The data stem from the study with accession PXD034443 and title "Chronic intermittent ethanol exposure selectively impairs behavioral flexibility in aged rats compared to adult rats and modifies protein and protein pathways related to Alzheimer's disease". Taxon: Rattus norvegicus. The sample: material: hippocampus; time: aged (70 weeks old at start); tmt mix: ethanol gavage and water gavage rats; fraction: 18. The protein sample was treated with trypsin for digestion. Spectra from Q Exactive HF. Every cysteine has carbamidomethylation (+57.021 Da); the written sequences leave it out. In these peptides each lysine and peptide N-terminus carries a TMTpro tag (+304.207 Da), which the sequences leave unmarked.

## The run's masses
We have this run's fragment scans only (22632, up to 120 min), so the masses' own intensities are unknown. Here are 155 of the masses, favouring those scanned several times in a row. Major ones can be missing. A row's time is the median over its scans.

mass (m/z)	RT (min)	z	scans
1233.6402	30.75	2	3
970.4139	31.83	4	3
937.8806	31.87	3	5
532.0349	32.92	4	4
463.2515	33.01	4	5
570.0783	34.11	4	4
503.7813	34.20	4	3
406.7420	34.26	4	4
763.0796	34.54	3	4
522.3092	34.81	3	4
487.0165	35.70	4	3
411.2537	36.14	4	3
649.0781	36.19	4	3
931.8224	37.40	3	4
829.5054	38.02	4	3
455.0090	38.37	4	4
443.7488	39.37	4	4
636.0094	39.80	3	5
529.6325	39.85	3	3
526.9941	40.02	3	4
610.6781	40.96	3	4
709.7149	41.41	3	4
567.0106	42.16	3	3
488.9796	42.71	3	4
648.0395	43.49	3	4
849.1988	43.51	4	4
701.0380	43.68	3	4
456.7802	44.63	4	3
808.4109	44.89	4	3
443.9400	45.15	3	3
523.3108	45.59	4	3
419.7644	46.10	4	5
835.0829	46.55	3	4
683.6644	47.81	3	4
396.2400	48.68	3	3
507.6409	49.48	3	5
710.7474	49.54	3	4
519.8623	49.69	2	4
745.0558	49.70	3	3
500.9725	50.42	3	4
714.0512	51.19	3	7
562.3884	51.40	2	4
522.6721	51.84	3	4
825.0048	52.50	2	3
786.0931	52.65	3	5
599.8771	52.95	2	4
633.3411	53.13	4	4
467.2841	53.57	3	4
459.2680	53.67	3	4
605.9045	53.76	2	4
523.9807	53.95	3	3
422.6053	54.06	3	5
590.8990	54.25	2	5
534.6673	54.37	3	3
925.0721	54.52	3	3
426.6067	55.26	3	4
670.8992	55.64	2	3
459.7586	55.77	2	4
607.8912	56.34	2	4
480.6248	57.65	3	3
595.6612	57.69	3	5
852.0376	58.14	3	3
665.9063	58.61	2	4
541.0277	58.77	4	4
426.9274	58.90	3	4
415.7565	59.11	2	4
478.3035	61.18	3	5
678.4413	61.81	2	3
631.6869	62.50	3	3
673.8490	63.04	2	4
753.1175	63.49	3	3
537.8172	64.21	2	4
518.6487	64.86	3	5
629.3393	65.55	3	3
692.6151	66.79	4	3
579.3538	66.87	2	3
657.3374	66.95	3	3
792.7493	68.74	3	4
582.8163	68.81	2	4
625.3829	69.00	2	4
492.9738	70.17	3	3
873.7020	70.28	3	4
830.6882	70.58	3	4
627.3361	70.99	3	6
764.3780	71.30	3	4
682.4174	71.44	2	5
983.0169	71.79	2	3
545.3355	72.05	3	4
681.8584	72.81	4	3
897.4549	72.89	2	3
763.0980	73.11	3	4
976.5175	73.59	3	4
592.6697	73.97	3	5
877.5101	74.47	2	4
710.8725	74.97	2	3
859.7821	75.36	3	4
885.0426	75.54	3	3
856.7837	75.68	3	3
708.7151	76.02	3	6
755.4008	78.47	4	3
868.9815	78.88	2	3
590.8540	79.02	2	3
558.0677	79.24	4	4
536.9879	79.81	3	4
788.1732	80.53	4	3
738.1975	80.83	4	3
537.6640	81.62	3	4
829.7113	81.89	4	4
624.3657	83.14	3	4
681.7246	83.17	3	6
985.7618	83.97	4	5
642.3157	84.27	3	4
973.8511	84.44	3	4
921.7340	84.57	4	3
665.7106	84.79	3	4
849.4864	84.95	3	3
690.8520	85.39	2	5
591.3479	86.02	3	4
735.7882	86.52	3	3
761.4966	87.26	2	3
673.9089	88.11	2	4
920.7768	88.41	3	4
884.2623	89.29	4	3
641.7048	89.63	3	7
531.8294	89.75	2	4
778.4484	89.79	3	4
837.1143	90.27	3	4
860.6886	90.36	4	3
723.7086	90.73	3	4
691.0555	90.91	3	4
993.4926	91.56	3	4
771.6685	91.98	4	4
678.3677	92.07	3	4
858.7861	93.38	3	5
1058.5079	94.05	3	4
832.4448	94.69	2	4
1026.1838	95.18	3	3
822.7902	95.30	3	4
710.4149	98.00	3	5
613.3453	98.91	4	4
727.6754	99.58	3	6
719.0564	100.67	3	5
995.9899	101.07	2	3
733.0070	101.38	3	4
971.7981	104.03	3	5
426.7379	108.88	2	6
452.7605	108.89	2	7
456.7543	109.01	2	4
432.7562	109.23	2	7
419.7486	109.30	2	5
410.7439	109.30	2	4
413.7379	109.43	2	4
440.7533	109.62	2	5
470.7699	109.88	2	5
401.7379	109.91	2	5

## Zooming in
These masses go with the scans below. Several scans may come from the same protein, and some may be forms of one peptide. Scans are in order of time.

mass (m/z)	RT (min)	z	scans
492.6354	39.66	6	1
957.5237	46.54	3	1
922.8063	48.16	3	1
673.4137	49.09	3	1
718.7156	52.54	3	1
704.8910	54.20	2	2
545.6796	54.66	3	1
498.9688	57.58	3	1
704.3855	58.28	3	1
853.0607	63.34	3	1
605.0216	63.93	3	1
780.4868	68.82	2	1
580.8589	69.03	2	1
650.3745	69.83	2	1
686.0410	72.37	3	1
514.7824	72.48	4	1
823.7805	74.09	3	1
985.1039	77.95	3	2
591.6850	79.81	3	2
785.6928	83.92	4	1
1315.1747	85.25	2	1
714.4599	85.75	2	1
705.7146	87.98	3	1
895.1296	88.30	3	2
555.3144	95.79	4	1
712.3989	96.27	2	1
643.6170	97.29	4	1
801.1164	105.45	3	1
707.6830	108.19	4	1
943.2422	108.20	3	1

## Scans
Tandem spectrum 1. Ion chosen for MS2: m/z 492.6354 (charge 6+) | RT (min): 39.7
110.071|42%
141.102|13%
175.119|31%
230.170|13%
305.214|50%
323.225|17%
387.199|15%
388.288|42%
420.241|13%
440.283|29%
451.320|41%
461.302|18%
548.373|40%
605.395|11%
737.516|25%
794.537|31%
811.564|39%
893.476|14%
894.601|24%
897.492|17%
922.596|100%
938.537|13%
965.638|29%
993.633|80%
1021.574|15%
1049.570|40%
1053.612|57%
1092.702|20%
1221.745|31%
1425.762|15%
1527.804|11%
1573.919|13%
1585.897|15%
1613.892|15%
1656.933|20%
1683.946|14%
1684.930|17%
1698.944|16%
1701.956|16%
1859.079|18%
Candidates, best first:
* KGQAVELMKPHKPDR (almost certain)
Fragment ions:
mz,ion
922.60,b(3)
993.63,b(4)
1053.61,y(6)
305.21,cleaved tag
110.07,immonium H
794.54,b(2)
175.12,y(1)
1221.75,b(6)
965.64,a(4)
737.52,b(1)
894.60,a(3)
1092.70,b(5)
1859.08,y(10)
387.20,y(3)

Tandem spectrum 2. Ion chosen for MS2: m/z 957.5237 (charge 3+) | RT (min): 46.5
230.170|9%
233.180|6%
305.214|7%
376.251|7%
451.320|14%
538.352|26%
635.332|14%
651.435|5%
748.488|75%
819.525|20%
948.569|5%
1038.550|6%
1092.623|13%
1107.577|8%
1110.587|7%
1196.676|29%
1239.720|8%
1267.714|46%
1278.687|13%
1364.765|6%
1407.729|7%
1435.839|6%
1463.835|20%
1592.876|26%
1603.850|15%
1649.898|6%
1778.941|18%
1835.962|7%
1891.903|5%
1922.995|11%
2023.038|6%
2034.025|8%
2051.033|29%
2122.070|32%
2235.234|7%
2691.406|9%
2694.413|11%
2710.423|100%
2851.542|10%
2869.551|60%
Candidates, best first:
* ASGDKEAPVEGEGSEAPISK (almost certain)
Fragment ions:
mz,ion
748.49,y(4)
1267.71,b(7)
1196.68,b(6)
538.35,y(2)
1592.88,b(10)
1463.84,b(9)
819.53,y(5)
1778.94,b(12)
1603.85,y(13)
635.33,b(4)
451.32,y(1)
1092.62,y(8)
1278.69,y(10)
1923.00,b(14)
1239.72,a(7)
2034.03,b(15)-H2O
376.25,b(1)
1407.73,y(11)
305.21,cleaved tag
1835.96,b(13)
1649.90,b(11)
1435.84,a(9)
1364.77,b(8)
948.57,y(6)
651.44,y(3)

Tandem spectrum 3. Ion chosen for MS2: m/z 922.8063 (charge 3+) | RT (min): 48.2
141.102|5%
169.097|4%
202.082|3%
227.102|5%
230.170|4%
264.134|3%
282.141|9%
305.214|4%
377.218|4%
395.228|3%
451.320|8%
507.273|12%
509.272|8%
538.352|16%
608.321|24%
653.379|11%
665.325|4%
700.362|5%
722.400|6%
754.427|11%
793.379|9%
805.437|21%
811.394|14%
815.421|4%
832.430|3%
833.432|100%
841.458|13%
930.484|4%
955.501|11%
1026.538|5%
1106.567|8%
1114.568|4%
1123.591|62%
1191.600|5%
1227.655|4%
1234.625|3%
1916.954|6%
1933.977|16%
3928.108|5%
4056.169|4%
Candidates, best first:
* SDTPQPPSLNSSQPANSTDSK (almost certain)
Fragment ions:
mz,ion
833.43,b(5)
1123.59,y(8)
608.32,b(3)
805.44,a(5)
1933.98,y(16)
538.35,y(2)
841.46,y(5)
507.27,b(2)
955.50,y(6)
754.43,y(4)
653.38,y(3)
1106.57,y(8)-NH3
509.27,internal-PPSLN
451.32,y(1)
1916.95,y(16)-NH3
1026.54,y(7)
141.10,internal-PA-CO
1114.57,b(8)
815.42,b(5)-H2O
169.10,internal-PA
1227.66,b(9)
305.21,cleaved tag
930.48,b(6)
1234.63,y(9)-NH3
202.08,internal-NS
395.23,internal-PPSL

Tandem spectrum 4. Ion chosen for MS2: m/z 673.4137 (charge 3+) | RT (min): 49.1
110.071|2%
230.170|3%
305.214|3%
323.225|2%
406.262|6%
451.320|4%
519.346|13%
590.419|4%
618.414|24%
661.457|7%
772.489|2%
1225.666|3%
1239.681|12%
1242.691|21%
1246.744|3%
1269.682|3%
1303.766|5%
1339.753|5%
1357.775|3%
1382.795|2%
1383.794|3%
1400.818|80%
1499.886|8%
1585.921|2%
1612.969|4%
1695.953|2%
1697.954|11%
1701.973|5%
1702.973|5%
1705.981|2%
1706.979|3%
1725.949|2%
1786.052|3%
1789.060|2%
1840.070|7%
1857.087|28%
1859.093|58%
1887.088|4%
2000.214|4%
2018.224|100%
Candidates, best first:
* TLVPGPTGSSRPLK (almost certain)
Fragment ions:
mz,ion
2018.22,p
1400.82,y(11)
618.41,b(3)
519.35,b(2)
1499.89,y(12)
661.46,y(3)
406.26,b(1)
1303.77,y(10)
1339.75,b(11)-H2O
451.32,y(1)
1612.97,y(13)
590.42,a(3)
1246.74,y(9)
1357.78,b(11)
305.21,cleaved tag
1383.79,y(11)-NH3
1382.80,y(11)-H2O
772.49,b(5)

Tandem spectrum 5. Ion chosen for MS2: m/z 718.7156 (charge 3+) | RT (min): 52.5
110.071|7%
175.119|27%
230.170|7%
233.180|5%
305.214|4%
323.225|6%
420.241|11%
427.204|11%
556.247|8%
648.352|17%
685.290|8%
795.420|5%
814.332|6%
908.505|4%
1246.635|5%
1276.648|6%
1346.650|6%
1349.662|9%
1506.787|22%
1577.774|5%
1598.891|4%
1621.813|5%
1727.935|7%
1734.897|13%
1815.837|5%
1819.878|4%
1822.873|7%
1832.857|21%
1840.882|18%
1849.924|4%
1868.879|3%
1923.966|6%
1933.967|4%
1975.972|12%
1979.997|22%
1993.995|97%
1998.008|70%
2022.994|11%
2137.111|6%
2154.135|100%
Candidates, best first:
* DIDFLKEEEHDR (almost certain)
Fragment ions:
mz,ion
2154.14,p
175.12,y(1)
1506.79,y(9)
648.35,b(3)
1734.90,y(11)
420.24,b(1)
427.20,y(3)
685.29,y(5)
556.25,y(4)
110.07,immonium H
1727.94,b(9)
814.33,y(6)
795.42,b(4)
1246.64,y(7)
1621.81,y(10)
1598.89,b(8)
305.21,cleaved tag
908.51,b(5)

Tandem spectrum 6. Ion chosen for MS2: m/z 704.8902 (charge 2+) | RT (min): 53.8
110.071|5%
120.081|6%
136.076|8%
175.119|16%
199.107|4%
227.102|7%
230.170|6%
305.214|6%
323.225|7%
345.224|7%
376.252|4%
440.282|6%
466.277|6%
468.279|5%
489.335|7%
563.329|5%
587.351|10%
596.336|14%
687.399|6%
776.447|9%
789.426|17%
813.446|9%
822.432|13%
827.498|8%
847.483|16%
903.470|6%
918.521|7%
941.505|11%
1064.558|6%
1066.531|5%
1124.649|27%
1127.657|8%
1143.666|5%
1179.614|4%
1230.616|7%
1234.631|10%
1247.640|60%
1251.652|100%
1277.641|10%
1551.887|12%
Candidates, best first:
* YGAPELEVAR (almost certain)
Fragment ions:
mz,ion
175.12,y(1)
596.34,b(3)
822.43,b(5)
941.51,y(9)
587.35,y(5)
813.45,y(7)
136.08,immonium Y
345.22,y(3)
440.28,a(1)
1064.56,b(7)
305.21,cleaved tag
468.28,b(1)

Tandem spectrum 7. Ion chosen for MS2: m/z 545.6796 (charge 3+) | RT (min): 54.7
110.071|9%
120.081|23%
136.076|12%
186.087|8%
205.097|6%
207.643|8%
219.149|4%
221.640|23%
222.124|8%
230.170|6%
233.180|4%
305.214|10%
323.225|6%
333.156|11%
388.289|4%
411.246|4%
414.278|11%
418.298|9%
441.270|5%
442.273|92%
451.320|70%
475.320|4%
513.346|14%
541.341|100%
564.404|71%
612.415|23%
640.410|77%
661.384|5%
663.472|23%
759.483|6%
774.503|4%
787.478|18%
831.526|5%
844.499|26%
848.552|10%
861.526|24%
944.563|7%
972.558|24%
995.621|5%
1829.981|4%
Candidates, best first:
* HVVFGQVIK (almost certain)
Fragment ions:
mz,ion
541.34,b(2)
442.27,b(1)
640.41,b(3)
564.40,y(2)
451.32,y(1)
844.50,b(5)
972.56,b(6)
221.64,b(1)^2
120.08,immonium F
612.42,a(3)
663.47,y(3)
787.48,b(4)
513.35,a(2)
414.28,a(1)
333.16,internal-FGQ
305.21,cleaved tag
848.55,y(5)
110.07,immonium H
186.09,internal-GQ
944.56,a(6)
759.48,a(4)
205.10,internal-FG
995.62,y(6)
831.53,y(5)-NH3
774.50,y(4)-NH3

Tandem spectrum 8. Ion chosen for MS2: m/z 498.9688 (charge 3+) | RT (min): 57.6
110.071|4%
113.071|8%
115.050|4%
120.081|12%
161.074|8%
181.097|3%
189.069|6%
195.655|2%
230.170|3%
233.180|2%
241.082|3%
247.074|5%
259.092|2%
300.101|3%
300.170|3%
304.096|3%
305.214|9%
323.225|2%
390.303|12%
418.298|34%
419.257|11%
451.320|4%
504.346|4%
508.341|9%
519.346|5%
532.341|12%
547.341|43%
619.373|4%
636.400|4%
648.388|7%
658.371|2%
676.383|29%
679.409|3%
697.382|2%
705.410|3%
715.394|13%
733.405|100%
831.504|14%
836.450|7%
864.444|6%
Candidates, best first:
* NLFT(-h2o)PQGK (more likely than not)
Fragment ions:
mz,ion
532.34,b(2)
120.08,immonium F
419.26,b(1)
305.21,cleaved tag
508.34,y(2)
619.37,y(3)-NH3
636.40,y(3)
504.35,a(2)
451.32,y(1)
679.41,b(3)

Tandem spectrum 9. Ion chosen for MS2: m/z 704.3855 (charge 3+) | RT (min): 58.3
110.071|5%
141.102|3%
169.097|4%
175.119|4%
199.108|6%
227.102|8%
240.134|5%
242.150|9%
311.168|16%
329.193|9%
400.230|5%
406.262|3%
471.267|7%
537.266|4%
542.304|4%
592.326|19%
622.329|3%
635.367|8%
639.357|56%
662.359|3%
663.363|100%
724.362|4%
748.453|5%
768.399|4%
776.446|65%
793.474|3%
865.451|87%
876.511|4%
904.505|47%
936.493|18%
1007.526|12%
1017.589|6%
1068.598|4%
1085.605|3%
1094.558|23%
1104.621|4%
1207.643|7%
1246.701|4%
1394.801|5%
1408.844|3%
Candidates, best first:
* TEGALQISAAPEPAAAPGR (almost certain)
Fragment ions:
mz,ion
663.36,b(4)
865.45,y(9)
776.45,b(5)
639.36,y(7)
904.51,b(6)
1094.56,y(12)
592.33,b(3)
936.49,y(10)
1007.53,y(11)
329.19,y(3)
242.15,internal-LQ
635.37,a(4)
227.10,internal-PE
1207.64,y(13)
471.27,y(5)
1017.59,b(7)
199.11,internal-PE-CO
400.23,y(4)
748.45,a(5)
240.13,internal-AAP
169.10,internal-AP
1104.62,b(8)
537.27,internal-PEPAAA
175.12,y(1)
876.51,a(6)
768.40,y(8)
542.30,y(6)
1246.70,b(10)
141.10,internal-AP-CO
406.26,b(1)
622.33,y(7)-NH3

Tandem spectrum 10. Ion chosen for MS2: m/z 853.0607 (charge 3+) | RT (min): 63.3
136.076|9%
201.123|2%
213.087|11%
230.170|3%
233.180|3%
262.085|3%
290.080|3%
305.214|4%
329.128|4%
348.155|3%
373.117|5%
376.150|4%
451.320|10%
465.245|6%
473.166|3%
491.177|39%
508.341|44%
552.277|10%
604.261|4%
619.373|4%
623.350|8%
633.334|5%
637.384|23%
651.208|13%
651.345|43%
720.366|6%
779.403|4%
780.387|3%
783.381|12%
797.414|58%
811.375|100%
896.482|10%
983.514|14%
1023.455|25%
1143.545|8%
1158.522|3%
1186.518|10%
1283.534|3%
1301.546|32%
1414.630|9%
Candidates, best first:
* CSVCPDYDLCSVCEGK (almost certain)
Fragment ions:
mz,ion
811.38,b(4)
797.41,y(4)
508.34,y(2)
651.35,b(3)
491.18,internal-PDYD
1301.55,b(8)
1023.46,b(6)
637.38,y(3)
983.51,y(6)
783.38,a(4)
213.09,internal-PD
1186.52,b(7)
552.28,b(2)
451.32,y(1)
896.48,y(5)
1414.63,b(9)
136.08,immonium Y
1143.55,y(7)
623.35,a(3)
465.25,b(1)
633.33,b(3)-H2O
373.12,internal-CPD
619.37,y(3)-H2O
604.26,internal-PDYDL
376.15,internal-PDY
779.40,y(4)-H2O
305.21,cleaved tag
290.08,internal-CE
780.39,y(4)-NH3
262.09,internal-CE-CO
1158.52,a(7)
1283.53,b(8)-H2O

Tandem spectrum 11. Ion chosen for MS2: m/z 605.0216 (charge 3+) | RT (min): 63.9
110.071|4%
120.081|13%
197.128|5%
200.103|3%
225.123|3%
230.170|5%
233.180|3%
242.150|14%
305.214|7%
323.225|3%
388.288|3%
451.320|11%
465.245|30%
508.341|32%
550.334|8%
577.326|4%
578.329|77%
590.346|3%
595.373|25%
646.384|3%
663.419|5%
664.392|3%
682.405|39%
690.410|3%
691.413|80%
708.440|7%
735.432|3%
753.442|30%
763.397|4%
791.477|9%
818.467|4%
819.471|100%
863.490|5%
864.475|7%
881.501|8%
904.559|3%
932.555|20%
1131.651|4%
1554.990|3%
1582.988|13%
Candidates, best first:
* CLLQIQASSGK (almost certain)
Fragment ions:
mz,ion
819.47,b(4)
691.41,b(3)
578.33,b(2)
682.41,y(4)
508.34,y(2)
753.44,y(5)
465.25,b(1)
595.37,y(3)
932.56,b(5)
242.15,internal-LQ
451.32,y(1)
791.48,a(4)
550.33,a(2)
881.50,y(6)
864.48,y(6)-NH3
305.21,cleaved tag
663.42,a(3)
863.49,y(6)-H2O
1131.65,b(7)
200.10,internal-QA
735.43,y(5)-H2O
664.39,y(4)-H2O
904.56,a(5)

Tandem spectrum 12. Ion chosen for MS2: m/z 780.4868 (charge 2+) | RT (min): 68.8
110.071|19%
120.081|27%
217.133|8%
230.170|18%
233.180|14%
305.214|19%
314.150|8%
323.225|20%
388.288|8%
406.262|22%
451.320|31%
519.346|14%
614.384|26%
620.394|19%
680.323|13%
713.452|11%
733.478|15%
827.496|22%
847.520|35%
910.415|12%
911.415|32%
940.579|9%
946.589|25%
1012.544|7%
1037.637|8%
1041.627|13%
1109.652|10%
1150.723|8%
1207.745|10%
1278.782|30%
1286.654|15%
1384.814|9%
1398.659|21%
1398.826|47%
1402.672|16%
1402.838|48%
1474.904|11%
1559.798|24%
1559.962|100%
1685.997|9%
Candidates, best first:
* TITLNVYK (almost certain)
Fragment ions:
mz,ion
1559.96,p
847.52,b(5)
451.32,y(1)
614.38,y(2)
946.59,b(6)
406.26,b(1)
827.50,y(4)
620.39,b(3)
305.21,cleaved tag
733.48,b(4)
519.35,b(2)
1041.63,y(6)
713.45,y(3)
1109.65,b(7)
940.58,y(5)

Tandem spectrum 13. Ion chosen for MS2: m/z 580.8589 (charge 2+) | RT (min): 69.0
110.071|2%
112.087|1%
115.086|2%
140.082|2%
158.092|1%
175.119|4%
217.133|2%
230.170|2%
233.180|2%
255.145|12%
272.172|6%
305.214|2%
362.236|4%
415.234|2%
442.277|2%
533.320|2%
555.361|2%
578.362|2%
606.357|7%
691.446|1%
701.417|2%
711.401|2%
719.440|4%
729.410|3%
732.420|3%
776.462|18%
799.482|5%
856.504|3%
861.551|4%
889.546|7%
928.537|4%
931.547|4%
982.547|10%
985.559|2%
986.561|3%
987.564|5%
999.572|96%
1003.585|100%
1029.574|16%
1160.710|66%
Candidates, best first:
* GPFLGLPR (almost certain)
Fragment ions:
mz,ion
1160.71,p
776.46,b(5)
255.15,y(2)-NH3
606.36,b(3)
889.55,b(6)
272.17,y(2)
799.48,y(7)
362.24,b(1)
175.12,y(1)
861.55,a(6)
719.44,b(4)
442.28,y(4)
305.21,cleaved tag
578.36,a(3)
555.36,y(5)
112.09,immonium R-NH3
158.09,y(1)-NH3
691.45,a(4)

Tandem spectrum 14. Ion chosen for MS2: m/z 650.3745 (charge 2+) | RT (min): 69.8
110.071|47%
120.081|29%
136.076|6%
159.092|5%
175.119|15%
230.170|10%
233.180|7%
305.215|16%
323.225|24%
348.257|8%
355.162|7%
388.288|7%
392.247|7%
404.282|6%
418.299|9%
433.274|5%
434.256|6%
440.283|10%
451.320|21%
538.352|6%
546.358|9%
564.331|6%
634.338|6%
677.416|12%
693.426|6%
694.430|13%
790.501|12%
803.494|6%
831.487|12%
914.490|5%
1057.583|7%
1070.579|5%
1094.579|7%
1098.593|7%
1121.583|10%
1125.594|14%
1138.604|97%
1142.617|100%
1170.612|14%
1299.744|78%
Candidates, best first:
* TGTILFMGR (highly likely)
Fragment ions:
mz,ion
1299.74,p
120.08,immonium F
305.22,cleaved tag
175.12,y(1)
677.42,b(4)
790.50,b(5)
564.33,b(3)

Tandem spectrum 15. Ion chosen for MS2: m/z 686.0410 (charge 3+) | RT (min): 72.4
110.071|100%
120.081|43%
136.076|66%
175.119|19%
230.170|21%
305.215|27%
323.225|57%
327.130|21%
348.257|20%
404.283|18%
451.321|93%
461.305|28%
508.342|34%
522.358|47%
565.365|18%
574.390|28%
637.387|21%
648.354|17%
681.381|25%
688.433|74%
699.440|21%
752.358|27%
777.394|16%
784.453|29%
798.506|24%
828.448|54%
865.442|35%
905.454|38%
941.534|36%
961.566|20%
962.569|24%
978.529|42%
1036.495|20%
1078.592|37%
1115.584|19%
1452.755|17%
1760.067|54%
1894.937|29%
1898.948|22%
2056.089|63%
Candidates, best first:
* DCTALLHLFHAAVQR (almost certain)
Fragment ions:
mz,ion
110.07,immonium H
828.45,y(7)
120.08,immonium F
978.53,b(6)
1078.59,y(9)
941.53,y(8)
865.44,b(5)
752.36,b(4)
305.22,cleaved tag
681.38,y(6)
175.12,y(1)
1115.58,b(7)

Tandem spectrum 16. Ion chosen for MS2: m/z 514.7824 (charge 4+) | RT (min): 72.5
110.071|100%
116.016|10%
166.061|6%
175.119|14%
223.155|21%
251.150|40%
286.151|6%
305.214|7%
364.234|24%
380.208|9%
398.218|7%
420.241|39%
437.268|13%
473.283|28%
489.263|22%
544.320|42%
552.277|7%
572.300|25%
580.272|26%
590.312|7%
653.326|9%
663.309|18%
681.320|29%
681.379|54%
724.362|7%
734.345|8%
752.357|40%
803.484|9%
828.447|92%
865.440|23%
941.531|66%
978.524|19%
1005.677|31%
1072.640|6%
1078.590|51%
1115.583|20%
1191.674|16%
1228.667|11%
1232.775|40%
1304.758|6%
The same neutral mass as scan 15, at another charge and at about the same time. Recurring here: that scan's b(5), b(6), b(7), y(1), y(6), y(7), y(8) and y(9).
Candidates, best first:
* DCTALLHLFHAAVQR (almost certain)
Fragment ions:
mz,ion
110.07,immonium H
828.45,y(7)
941.53,y(8)
681.38,y(6)
1078.59,y(9)
544.32,y(5)
752.36,b(4)
251.15,internal-LH
420.24,b(1)
681.32,b(3)
473.28,y(4)
580.27,b(2)
364.23,internal-LLH
865.44,b(5)
223.16,internal-LH-CO
1115.58,b(7)
978.52,b(6)
663.31,b(3)-H2O
1191.67,y(10)
175.12,y(1)
1228.67,b(8)
653.33,a(3)
734.35,b(4)-H2O
552.28,a(2)
305.21,cleaved tag
724.36,a(4)
398.22,internal-HLF
1304.76,y(11)
286.15,y(2)-NH3

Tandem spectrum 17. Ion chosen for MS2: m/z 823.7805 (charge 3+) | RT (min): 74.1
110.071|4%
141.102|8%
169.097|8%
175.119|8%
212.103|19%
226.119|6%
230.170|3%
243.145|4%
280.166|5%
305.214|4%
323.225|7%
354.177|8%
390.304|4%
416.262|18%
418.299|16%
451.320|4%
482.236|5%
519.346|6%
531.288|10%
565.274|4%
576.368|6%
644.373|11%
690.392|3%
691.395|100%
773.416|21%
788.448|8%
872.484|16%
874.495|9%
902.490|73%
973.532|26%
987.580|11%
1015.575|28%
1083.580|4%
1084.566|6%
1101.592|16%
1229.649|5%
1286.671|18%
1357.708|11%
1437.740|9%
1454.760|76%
Candidates, best first:
* ITGDPNIPAGQQTVEIDLQR (almost certain)
Fragment ions:
mz,ion
691.40,b(4)
1454.76,y(13)
902.49,b(6)
1015.58,b(7)
973.53,y(8)
773.42,y(6)
212.10,internal-PN
416.26,y(3)
1286.67,y(11)
418.30,b(1)
1101.59,y(9)
872.48,y(7)
1357.71,y(12)
987.58,a(7)
644.37,y(5)
531.29,y(4)
874.50,a(6)
1437.74,y(13)-NH3
141.10,internal-PA-CO
175.12,y(1)
788.45,b(5)
169.10,internal-PA
354.18,internal-PAGQ
1084.57,y(9)-NH3
519.35,b(2)
576.37,b(3)
226.12,internal-PAG
482.24,internal-PAGQQ
1229.65,y(10)
305.21,cleaved tag
390.30,a(1)
1083.58,y(9)-H2O

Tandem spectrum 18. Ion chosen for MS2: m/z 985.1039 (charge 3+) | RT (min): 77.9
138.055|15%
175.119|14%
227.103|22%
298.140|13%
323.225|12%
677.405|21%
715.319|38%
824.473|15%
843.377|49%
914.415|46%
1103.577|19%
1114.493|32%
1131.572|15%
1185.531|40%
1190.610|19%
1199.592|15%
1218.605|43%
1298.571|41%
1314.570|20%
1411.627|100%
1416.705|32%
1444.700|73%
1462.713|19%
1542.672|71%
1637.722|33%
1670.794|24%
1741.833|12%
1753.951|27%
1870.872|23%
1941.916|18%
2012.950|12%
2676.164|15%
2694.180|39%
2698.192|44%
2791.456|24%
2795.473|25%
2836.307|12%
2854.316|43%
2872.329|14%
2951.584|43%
Candidates, best first:
* RFS(ph)FCFSPEPEAEAAAGPGPCER (highly likely)
Fragment ions:
mz,ion
1411.63,y(14)
1444.70,b(9)-H3PO4
1542.67,b(9)
843.38,y(8)
914.42,y(9)
1218.61,b(7)-H3PO4
1298.57,b(7)-H2O
1185.53,y(12)
715.32,y(6)
1637.72,y(16)
1114.49,y(11)
1670.79,b(11)-H3PO4
1870.87,b(13)-H3PO4
227.10,internal-PE
677.41,b(3)-H3PO4
1314.57,y(13)
1941.92,b(14)-H3PO4
824.47,b(4)-H3PO4
1131.57,b(6)-H3PO4
175.12,y(1)
298.14,internal-PEA
1741.83,b(12)-H3PO4
2012.95,b(15)-H3PO4

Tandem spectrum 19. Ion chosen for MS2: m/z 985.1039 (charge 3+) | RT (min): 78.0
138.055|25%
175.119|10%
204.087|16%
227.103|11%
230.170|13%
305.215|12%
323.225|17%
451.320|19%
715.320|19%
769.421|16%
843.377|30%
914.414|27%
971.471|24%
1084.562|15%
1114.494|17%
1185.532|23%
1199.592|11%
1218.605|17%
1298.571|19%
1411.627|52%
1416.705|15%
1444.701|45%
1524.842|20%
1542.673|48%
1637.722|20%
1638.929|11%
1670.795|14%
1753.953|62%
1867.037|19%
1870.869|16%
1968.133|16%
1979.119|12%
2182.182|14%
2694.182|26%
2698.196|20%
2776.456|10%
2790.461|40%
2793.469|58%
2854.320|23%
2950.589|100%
Same precursor as scan 18 and at about the same time. A modification may sit on another residue here, which would move the fragments between the two sites. Shared peaks include scan 18's y(1), y(6), y(8), y(9), y(11), y(12), y(14) and y(16).
Candidates, best first:
* RFSFCFS(ph)PEPEAEAAAGPGPCER (about even)
* RFS(ph)FCFSPEPEAEAAAGPGPCER (less likely)
These differ only in where the modification sits.
Fragment ions for the first candidate:
mz,ion
1411.63,y(14)
1542.67,b(9)
1444.70,b(9)-H3PO4
843.38,y(8)
914.41,y(9)
1185.53,y(12)
1637.72,y(16)
715.32,y(6)
1298.57,b(7)-H2O
1114.49,y(11)
1218.61,b(7)-H3PO4
1870.87,b(13)-H3PO4
1670.80,b(11)-H3PO4
305.22,cleaved tag
175.12,y(1)

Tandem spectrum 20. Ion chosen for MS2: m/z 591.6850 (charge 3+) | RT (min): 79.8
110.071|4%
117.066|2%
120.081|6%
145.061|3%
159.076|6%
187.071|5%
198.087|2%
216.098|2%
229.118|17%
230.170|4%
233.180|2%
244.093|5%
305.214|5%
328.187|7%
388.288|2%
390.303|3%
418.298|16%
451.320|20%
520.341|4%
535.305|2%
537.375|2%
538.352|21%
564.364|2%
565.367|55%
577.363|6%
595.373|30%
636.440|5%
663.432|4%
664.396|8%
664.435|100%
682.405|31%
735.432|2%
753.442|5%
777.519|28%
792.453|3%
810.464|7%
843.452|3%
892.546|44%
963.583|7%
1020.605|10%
Candidates, best first:
* LFVLDAGASGSK (almost certain)
Fragment ions:
mz,ion
664.44,b(3)
565.37,b(2)
892.55,b(5)
682.41,y(4)
595.37,y(3)
777.52,b(4)
538.35,y(2)
451.32,y(1)
229.12,internal-LD
418.30,b(1)
1020.61,b(7)
664.40,y(4)-H2O
963.58,b(6)
328.19,internal-VLD
810.46,y(6)
577.36,y(3)-H2O
120.08,immonium F
159.08,internal-AS
305.21,cleaved tag
244.09,internal-DAG
753.44,y(5)
636.44,a(3)
187.07,internal-DA
520.34,y(2)-H2O
145.06,internal-SG
792.45,y(6)-H2O
390.30,a(1)
735.43,y(5)-H2O
216.10,internal-GAS
537.38,a(2)
117.07,internal-SG-CO
198.09,internal-GAS-H2O

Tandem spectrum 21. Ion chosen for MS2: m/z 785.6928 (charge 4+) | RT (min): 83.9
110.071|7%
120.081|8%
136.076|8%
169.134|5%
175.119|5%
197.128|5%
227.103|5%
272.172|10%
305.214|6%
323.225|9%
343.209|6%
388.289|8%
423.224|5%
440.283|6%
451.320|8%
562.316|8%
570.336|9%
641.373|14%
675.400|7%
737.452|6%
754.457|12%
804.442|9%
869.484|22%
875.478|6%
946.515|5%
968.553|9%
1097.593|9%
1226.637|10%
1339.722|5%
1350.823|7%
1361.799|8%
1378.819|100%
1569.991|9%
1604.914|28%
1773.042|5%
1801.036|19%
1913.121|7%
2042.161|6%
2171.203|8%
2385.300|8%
Candidates, best first:
* EQLEAAKPEPVIEEVDLANLAPR (almost certain)
Fragment ions:
mz,ion
1378.82,b(7)
1604.91,b(9)
869.48,y(8)
1801.04,b(11)
641.37,y(6)
754.46,y(7)
272.17,y(2)
1226.64,y(11)
804.44,b(4)
968.55,y(9)
570.34,y(5)
1097.59,y(10)
1361.80,b(7)-NH3
562.32,b(2)
1350.82,a(7)
675.40,b(3)
305.21,cleaved tag
875.48,b(5)
343.21,y(3)
227.10,internal-PE
169.13,internal-PV-CO
175.12,y(1)
946.52,b(6)
423.22,internal-PEPV
197.13,internal-PV
1773.04,a(11)
1339.72,y(12)

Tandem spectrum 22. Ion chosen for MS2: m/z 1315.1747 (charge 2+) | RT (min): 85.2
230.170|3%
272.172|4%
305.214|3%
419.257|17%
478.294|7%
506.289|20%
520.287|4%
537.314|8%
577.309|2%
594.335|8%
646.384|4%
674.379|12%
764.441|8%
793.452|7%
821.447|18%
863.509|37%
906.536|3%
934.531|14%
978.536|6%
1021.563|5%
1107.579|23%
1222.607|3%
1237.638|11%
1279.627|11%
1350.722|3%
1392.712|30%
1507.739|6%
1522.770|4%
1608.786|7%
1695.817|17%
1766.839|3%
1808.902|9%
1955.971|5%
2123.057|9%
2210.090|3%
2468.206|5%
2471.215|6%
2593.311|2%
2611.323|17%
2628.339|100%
Candidates, best first:
* NSPAFLSTDLGDEDVGLGPPAPR (almost certain)
Fragment ions:
mz,ion
863.51,y(9)
1392.71,y(14)
1107.58,y(11)
506.29,b(2)
821.45,b(5)
1695.82,y(17)
419.26,b(1)
934.53,b(6)
674.38,b(4)
1279.63,y(13)
1237.64,b(9)
1808.90,y(18)
537.31,y(5)
764.44,y(8)
594.34,y(6)
1608.79,y(16)
478.29,a(2)
793.45,a(5)
1507.74,y(15)
978.54,y(10)
1021.56,b(7)
1955.97,y(19)
520.29,y(5)-NH3
646.38,a(4)
1522.77,b(12)
272.17,y(2)
1766.84,b(14)
1350.72,b(10)
1222.61,y(12)
906.54,a(6)
305.21,cleaved tag
577.31,y(6)-NH3

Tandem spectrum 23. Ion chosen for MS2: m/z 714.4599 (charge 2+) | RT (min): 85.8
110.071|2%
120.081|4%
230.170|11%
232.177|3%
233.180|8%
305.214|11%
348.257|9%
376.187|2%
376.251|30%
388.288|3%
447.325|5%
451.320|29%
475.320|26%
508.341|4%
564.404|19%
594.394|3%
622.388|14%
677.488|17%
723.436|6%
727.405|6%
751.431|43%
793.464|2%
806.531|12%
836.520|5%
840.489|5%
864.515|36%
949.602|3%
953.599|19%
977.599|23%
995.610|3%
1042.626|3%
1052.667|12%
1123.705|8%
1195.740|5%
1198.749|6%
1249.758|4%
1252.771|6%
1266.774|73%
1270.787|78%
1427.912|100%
Candidates, best first:
* AVFELLK (almost certain)
Fragment ions:
mz,ion
1427.91,p
751.43,b(4)
864.52,b(5)
376.25,b(1)
451.32,y(1)
475.32,b(2)
977.60,b(6)
953.60,y(5)
564.40,y(2)
677.49,y(3)
622.39,b(3)
1052.67,y(6)
806.53,y(4)
305.21,cleaved tag
348.26,a(1)
723.44,a(4)
836.52,a(5)
447.33,a(2)
120.08,immonium F
594.39,a(3)
949.60,a(6)
376.19,internal-VFE

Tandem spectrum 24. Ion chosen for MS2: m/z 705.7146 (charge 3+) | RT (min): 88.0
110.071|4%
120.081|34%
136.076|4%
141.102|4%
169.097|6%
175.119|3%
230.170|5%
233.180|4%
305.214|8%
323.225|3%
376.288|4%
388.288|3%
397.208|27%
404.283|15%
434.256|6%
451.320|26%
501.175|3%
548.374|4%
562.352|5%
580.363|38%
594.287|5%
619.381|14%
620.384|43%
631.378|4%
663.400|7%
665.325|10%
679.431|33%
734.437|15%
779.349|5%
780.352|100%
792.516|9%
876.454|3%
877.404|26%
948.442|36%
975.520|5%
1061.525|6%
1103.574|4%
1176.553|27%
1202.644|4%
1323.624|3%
Candidates, best first:
* ECADPALDFLVEK (almost certain)
Fragment ions:
mz,ion
780.35,b(4)
580.36,y(2)
948.44,b(6)
120.08,immonium F
679.43,y(3)
397.21,internal-DPAL
1176.55,b(8)
451.32,y(1)
877.40,b(5)
665.33,b(3)
792.52,y(4)
305.21,cleaved tag
1061.53,b(7)
169.10,internal-PA
434.26,b(1)
562.35,y(2)-H2O
594.29,b(2)
141.10,internal-PA-CO
1323.62,b(9)

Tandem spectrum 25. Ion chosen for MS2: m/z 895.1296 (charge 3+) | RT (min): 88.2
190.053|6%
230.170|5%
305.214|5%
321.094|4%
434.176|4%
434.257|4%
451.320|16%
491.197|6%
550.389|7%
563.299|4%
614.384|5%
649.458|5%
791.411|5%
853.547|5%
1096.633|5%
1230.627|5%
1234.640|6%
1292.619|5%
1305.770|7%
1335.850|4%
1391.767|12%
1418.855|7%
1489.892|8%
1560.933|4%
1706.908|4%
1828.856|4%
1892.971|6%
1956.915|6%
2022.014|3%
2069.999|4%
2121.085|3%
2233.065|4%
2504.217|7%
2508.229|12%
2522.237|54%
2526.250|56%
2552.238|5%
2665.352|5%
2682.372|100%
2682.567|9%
Candidates, best first: not identified

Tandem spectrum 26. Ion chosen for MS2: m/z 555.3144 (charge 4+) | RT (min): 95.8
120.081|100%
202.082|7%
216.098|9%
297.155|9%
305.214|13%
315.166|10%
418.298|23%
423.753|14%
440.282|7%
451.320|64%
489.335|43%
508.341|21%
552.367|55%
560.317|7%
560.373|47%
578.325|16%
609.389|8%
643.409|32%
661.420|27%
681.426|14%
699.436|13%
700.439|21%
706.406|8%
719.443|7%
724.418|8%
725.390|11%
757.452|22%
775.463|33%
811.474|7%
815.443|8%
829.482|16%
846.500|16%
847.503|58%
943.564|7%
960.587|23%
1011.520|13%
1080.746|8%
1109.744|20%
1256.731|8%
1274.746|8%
Candidates, best first:
* WSFSQAVTGLIDTGK (almost certain)
Fragment ions:
mz,ion
120.08,immonium F
451.32,y(1)
508.34,y(2)
578.33,b(2)
1011.52,b(6)
305.21,cleaved tag
725.39,b(3)
724.42,y(4)
706.41,y(4)-H2O
609.39,y(3)
560.32,b(2)-H2O

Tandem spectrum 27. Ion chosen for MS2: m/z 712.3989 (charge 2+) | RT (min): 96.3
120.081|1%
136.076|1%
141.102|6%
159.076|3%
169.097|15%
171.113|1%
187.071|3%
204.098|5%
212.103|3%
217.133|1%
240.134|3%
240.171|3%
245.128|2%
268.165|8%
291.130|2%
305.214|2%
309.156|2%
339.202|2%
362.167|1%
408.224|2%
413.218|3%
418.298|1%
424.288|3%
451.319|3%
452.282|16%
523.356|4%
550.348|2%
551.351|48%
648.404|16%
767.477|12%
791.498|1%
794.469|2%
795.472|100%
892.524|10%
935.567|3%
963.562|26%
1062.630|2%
Candidates, best first:
* FVPFPAVASAN (almost certain)
Fragment ions:
mz,ion
795.47,b(4)
551.35,b(2)
963.56,b(6)
452.28,b(1)
648.40,b(3)
169.10,internal-PA
767.48,a(4)
892.52,b(5)
268.17,internal-PAV
141.10,internal-PA-CO
204.10,y(2)
523.36,a(2)
413.22,internal-PFPA
159.08,internal-AS
935.57,a(6)
187.07,y(2)-NH3
424.29,a(1)
339.20,internal-PAVA
245.13,internal-PF
1062.63,b(7)
291.13,y(3)
305.21,cleaved tag
120.08,immonium F
217.13,internal-PF-CO
171.11,internal-AV
362.17,y(4)

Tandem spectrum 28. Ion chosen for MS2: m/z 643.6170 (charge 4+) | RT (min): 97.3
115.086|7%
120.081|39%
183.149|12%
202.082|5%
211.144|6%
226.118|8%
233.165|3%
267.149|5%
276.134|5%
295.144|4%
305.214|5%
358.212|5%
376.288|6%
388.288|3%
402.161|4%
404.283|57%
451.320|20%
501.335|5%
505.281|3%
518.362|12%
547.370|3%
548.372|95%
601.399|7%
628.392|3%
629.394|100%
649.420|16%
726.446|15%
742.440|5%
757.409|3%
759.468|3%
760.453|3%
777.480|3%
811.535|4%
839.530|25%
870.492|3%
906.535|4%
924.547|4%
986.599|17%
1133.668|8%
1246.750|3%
Candidates, best first:
* VPQPLFFINSAEFQTPK (almost certain)
Fragment ions:
mz,ion
629.39,b(3)
548.37,y(2)
404.28,b(1)
120.08,immonium F
839.53,b(5)
451.32,y(1)
986.60,b(6)
649.42,y(3)
726.45,b(4)
183.15,internal-PL-CO
226.12,internal-PQ
1133.67,b(7)
601.40,a(3)
376.29,a(1)
211.14,internal-PL
358.21,internal-PLF
305.21,cleaved tag
501.34,b(2)
276.13,internal-FQ
267.15,internal-FF-CO
202.08,internal-NS
811.54,a(5)
295.14,internal-FF
906.54,y(5)-H2O
402.16,internal-NSAE
924.55,y(5)
505.28,internal-PLFF
777.48,y(4)
760.45,y(4)-NH3
759.47,y(4)-H2O
1246.75,b(8)

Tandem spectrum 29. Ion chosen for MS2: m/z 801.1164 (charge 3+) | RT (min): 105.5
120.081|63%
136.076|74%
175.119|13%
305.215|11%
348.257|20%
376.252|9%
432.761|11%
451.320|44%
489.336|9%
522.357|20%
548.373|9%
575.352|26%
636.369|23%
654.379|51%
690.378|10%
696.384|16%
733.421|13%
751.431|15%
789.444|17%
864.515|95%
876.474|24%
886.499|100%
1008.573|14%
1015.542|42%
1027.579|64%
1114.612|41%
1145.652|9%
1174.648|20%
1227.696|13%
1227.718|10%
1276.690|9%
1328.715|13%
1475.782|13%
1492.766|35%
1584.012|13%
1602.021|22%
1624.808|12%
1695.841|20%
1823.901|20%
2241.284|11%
Candidates, best first:
* TFTPLYFLVEPVDTLSVR (almost certain)
Fragment ions:
mz,ion
886.50,y(8)
864.52,b(5)
136.08,immonium Y
1027.58,b(6)
120.08,immonium F
654.38,b(3)
1015.54,y(9)
1114.61,y(10)
575.35,y(5)
636.37,b(3)-H2O
1174.65,b(7)
789.44,y(7)
751.43,b(4)
175.12,y(1)
1227.70,y(11)
733.42,b(4)-H2O
305.22,cleaved tag
690.38,y(6)

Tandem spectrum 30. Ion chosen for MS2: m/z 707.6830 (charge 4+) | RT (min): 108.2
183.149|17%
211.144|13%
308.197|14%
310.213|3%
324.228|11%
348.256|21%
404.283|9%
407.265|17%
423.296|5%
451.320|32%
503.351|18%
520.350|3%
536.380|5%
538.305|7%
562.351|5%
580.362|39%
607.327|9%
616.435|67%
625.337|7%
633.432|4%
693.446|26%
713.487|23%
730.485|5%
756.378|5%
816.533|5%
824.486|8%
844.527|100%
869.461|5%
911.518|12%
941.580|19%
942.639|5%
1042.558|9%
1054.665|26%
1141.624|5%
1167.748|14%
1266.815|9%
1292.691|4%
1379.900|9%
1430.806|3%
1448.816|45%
Candidates, best first:
* VVLPMPILVLPPIVMSMLEK (almost certain)
Fragment ions:
mz,ion
844.53,b(5)
616.44,b(3)
1448.82,y(10)
580.36,y(2)
451.32,y(1)
1054.67,b(7)
693.45,y(3)
713.49,b(4)
941.58,b(6)
503.35,b(2)
183.15,internal-LP-CO
407.27,internal-VLPP
1167.75,b(8)
308.20,internal-LPP
211.14,internal-LP
911.52,y(5)
324.23,internal-PIL
1379.90,b(10)
1042.56,y(6)
1266.82,b(9)
404.28,b(1)
824.49,y(4)
538.31,internal-PPIVM
625.34,internal-PPIVMS
536.38,internal-PILVL
423.30,internal-PILV
816.53,a(5)
1141.62,y(7)
562.35,y(2)-H2O
633.43,internal-PILVLP
1430.81,y(10)-H2O
310.21,internal-VLP

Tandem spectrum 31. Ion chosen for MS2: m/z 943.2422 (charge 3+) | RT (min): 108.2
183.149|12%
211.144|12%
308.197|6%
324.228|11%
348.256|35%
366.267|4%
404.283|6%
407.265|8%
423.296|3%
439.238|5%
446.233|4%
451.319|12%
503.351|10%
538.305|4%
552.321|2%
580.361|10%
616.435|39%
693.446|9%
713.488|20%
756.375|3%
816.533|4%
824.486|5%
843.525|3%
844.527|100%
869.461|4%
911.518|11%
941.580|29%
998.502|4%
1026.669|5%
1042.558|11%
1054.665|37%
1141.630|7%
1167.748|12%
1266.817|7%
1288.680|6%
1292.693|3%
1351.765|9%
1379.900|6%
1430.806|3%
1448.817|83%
The same neutral mass as scan 30, at another charge and at about the same time. Recurring here: scan 30's y(1), y(2), y(3), y(4), y(5), y(6), y(7) and y(10).
Candidates, best first:
* VVLPMPILVLPPIVMSMLEK (almost certain)
Fragment ions:
mz,ion
844.53,b(5)
1448.82,y(10)
616.44,b(3)
1054.67,b(7)
941.58,b(6)
713.49,b(4)
1167.75,b(8)
183.15,internal-LP-CO
451.32,y(1)
211.14,internal-LP
911.52,y(5)
1042.56,y(6)
324.23,internal-PIL
580.36,y(2)
503.35,b(2)
693.45,y(3)
1351.77,y(9)
407.27,internal-VLPP
1266.82,b(9)
1141.63,y(7)
1379.90,b(10)
404.28,b(1)
308.20,internal-LPP
824.49,y(4)
1026.67,a(7)
439.24,internal-LPMP
816.53,a(5)
538.31,internal-PPIVM
1430.81,y(10)-H2O
423.30,internal-PILV
552.32,internal-PMPIL

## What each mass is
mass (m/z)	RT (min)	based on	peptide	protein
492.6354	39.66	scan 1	KGQAVELMKPHKPDR	Ppm1e
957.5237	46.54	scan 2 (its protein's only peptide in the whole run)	ASGDKEAPVEGEGSEAPISK	Sh3pxd2a (rests on one peptide)
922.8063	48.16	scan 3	SDTPQPPSLNSSQPANSTDSK	Shank2
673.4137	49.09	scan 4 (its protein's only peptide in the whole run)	TLVPGPTGSSRPLK	Fkbp8 (rests on one peptide)
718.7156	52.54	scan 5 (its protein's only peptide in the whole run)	DIDFLKEEEHDR	Impdh2 (rests on one peptide)
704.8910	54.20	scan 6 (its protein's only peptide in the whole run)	YGAPELEVAR	Serinc5 (rests on one peptide)
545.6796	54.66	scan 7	HVVFGQVIK	Ppid
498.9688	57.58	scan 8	NLFT(-h2o)PQGK (uncertain)	Slc25a20, if the peptide is right
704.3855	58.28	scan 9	TEGALQISAAPEPAAAPGR	Shank2
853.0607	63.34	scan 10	CSVCPDYDLCSVCEGK	Sqstm1
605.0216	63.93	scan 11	CLLQIQASSGK	Slc25a20
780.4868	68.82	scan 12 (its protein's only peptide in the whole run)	TITLNVYK	Clec16a (rests on one peptide)
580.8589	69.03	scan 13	GPFLGLPR	Shank2
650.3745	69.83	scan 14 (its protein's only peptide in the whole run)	TGTILFMGR	Serpini1 (rests on one peptide)
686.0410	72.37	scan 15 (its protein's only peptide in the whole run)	DCTALLHLFHAAVQR	FAD synthase (A6J6F7) (rests on one peptide)
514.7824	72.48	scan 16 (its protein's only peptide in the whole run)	DCTALLHLFHAAVQR	FAD synthase (A6J6F7) (rests on one peptide)
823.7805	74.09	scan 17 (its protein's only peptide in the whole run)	ITGDPNIPAGQQTVEIDLQR	Fbxo31 (rests on one peptide)
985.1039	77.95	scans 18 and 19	RFS(ph)FCFSPEPEAEAAAGPGPCER	Sqstm1
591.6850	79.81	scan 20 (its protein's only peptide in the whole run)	LFVLDAGASGSK	Dapk1 (rests on one peptide)
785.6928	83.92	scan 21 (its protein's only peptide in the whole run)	EQLEAAKPEPVIEEVDLANLAPR	Ccdc12 (rests on one peptide)
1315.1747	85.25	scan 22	NSPAFLSTDLGDEDVGLGPPAPR	Shank2
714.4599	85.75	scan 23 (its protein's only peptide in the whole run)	AVFELLK	Podxl (rests on one peptide)
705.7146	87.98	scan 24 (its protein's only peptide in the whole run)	ECADPALDFLVEK	Asic1 (rests on one peptide)
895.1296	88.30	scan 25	unknown	-
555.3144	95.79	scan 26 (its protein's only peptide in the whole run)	WSFSQAVTGLIDTGK	Skic3 (rests on one peptide)
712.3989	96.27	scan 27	FVPFPAVASAN	Sfxn5
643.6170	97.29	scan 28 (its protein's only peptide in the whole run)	VPQPLFFINSAEFQTPK	Pla2g7 (rests on one peptide)
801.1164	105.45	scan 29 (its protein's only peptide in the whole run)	TFTPLYFLVEPVDTLSVR	Neo1 (rests on one peptide)
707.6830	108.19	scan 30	VVLPMPILVLPPIVMSMLEK	Sfxn5
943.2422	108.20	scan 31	VVLPMPILVLPPIVMSMLEK	Sfxn5

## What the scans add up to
- Scans 3, 9, 13 and 22: 4 peptides of SH3 and multiple ankyrin repeat domains protein 2 (Shank2, Q9QX74). These scans cover residues 460-467, 723-745, 980-998 and 1068-1088 of its 1474 residues.
- Scans 10, 18 and 19: 2 peptides of Sequestosome-1 (Sqstm1, O08623). These scans cover residues 22-44 and 139-154 of its 439 residues.
- Scans 27, 30 and 31: 2 peptides of Sideroflexin-5 (Sfxn5, Q8CFD0). These scans cover residues 204-214 and 259-278 of its 342 residues.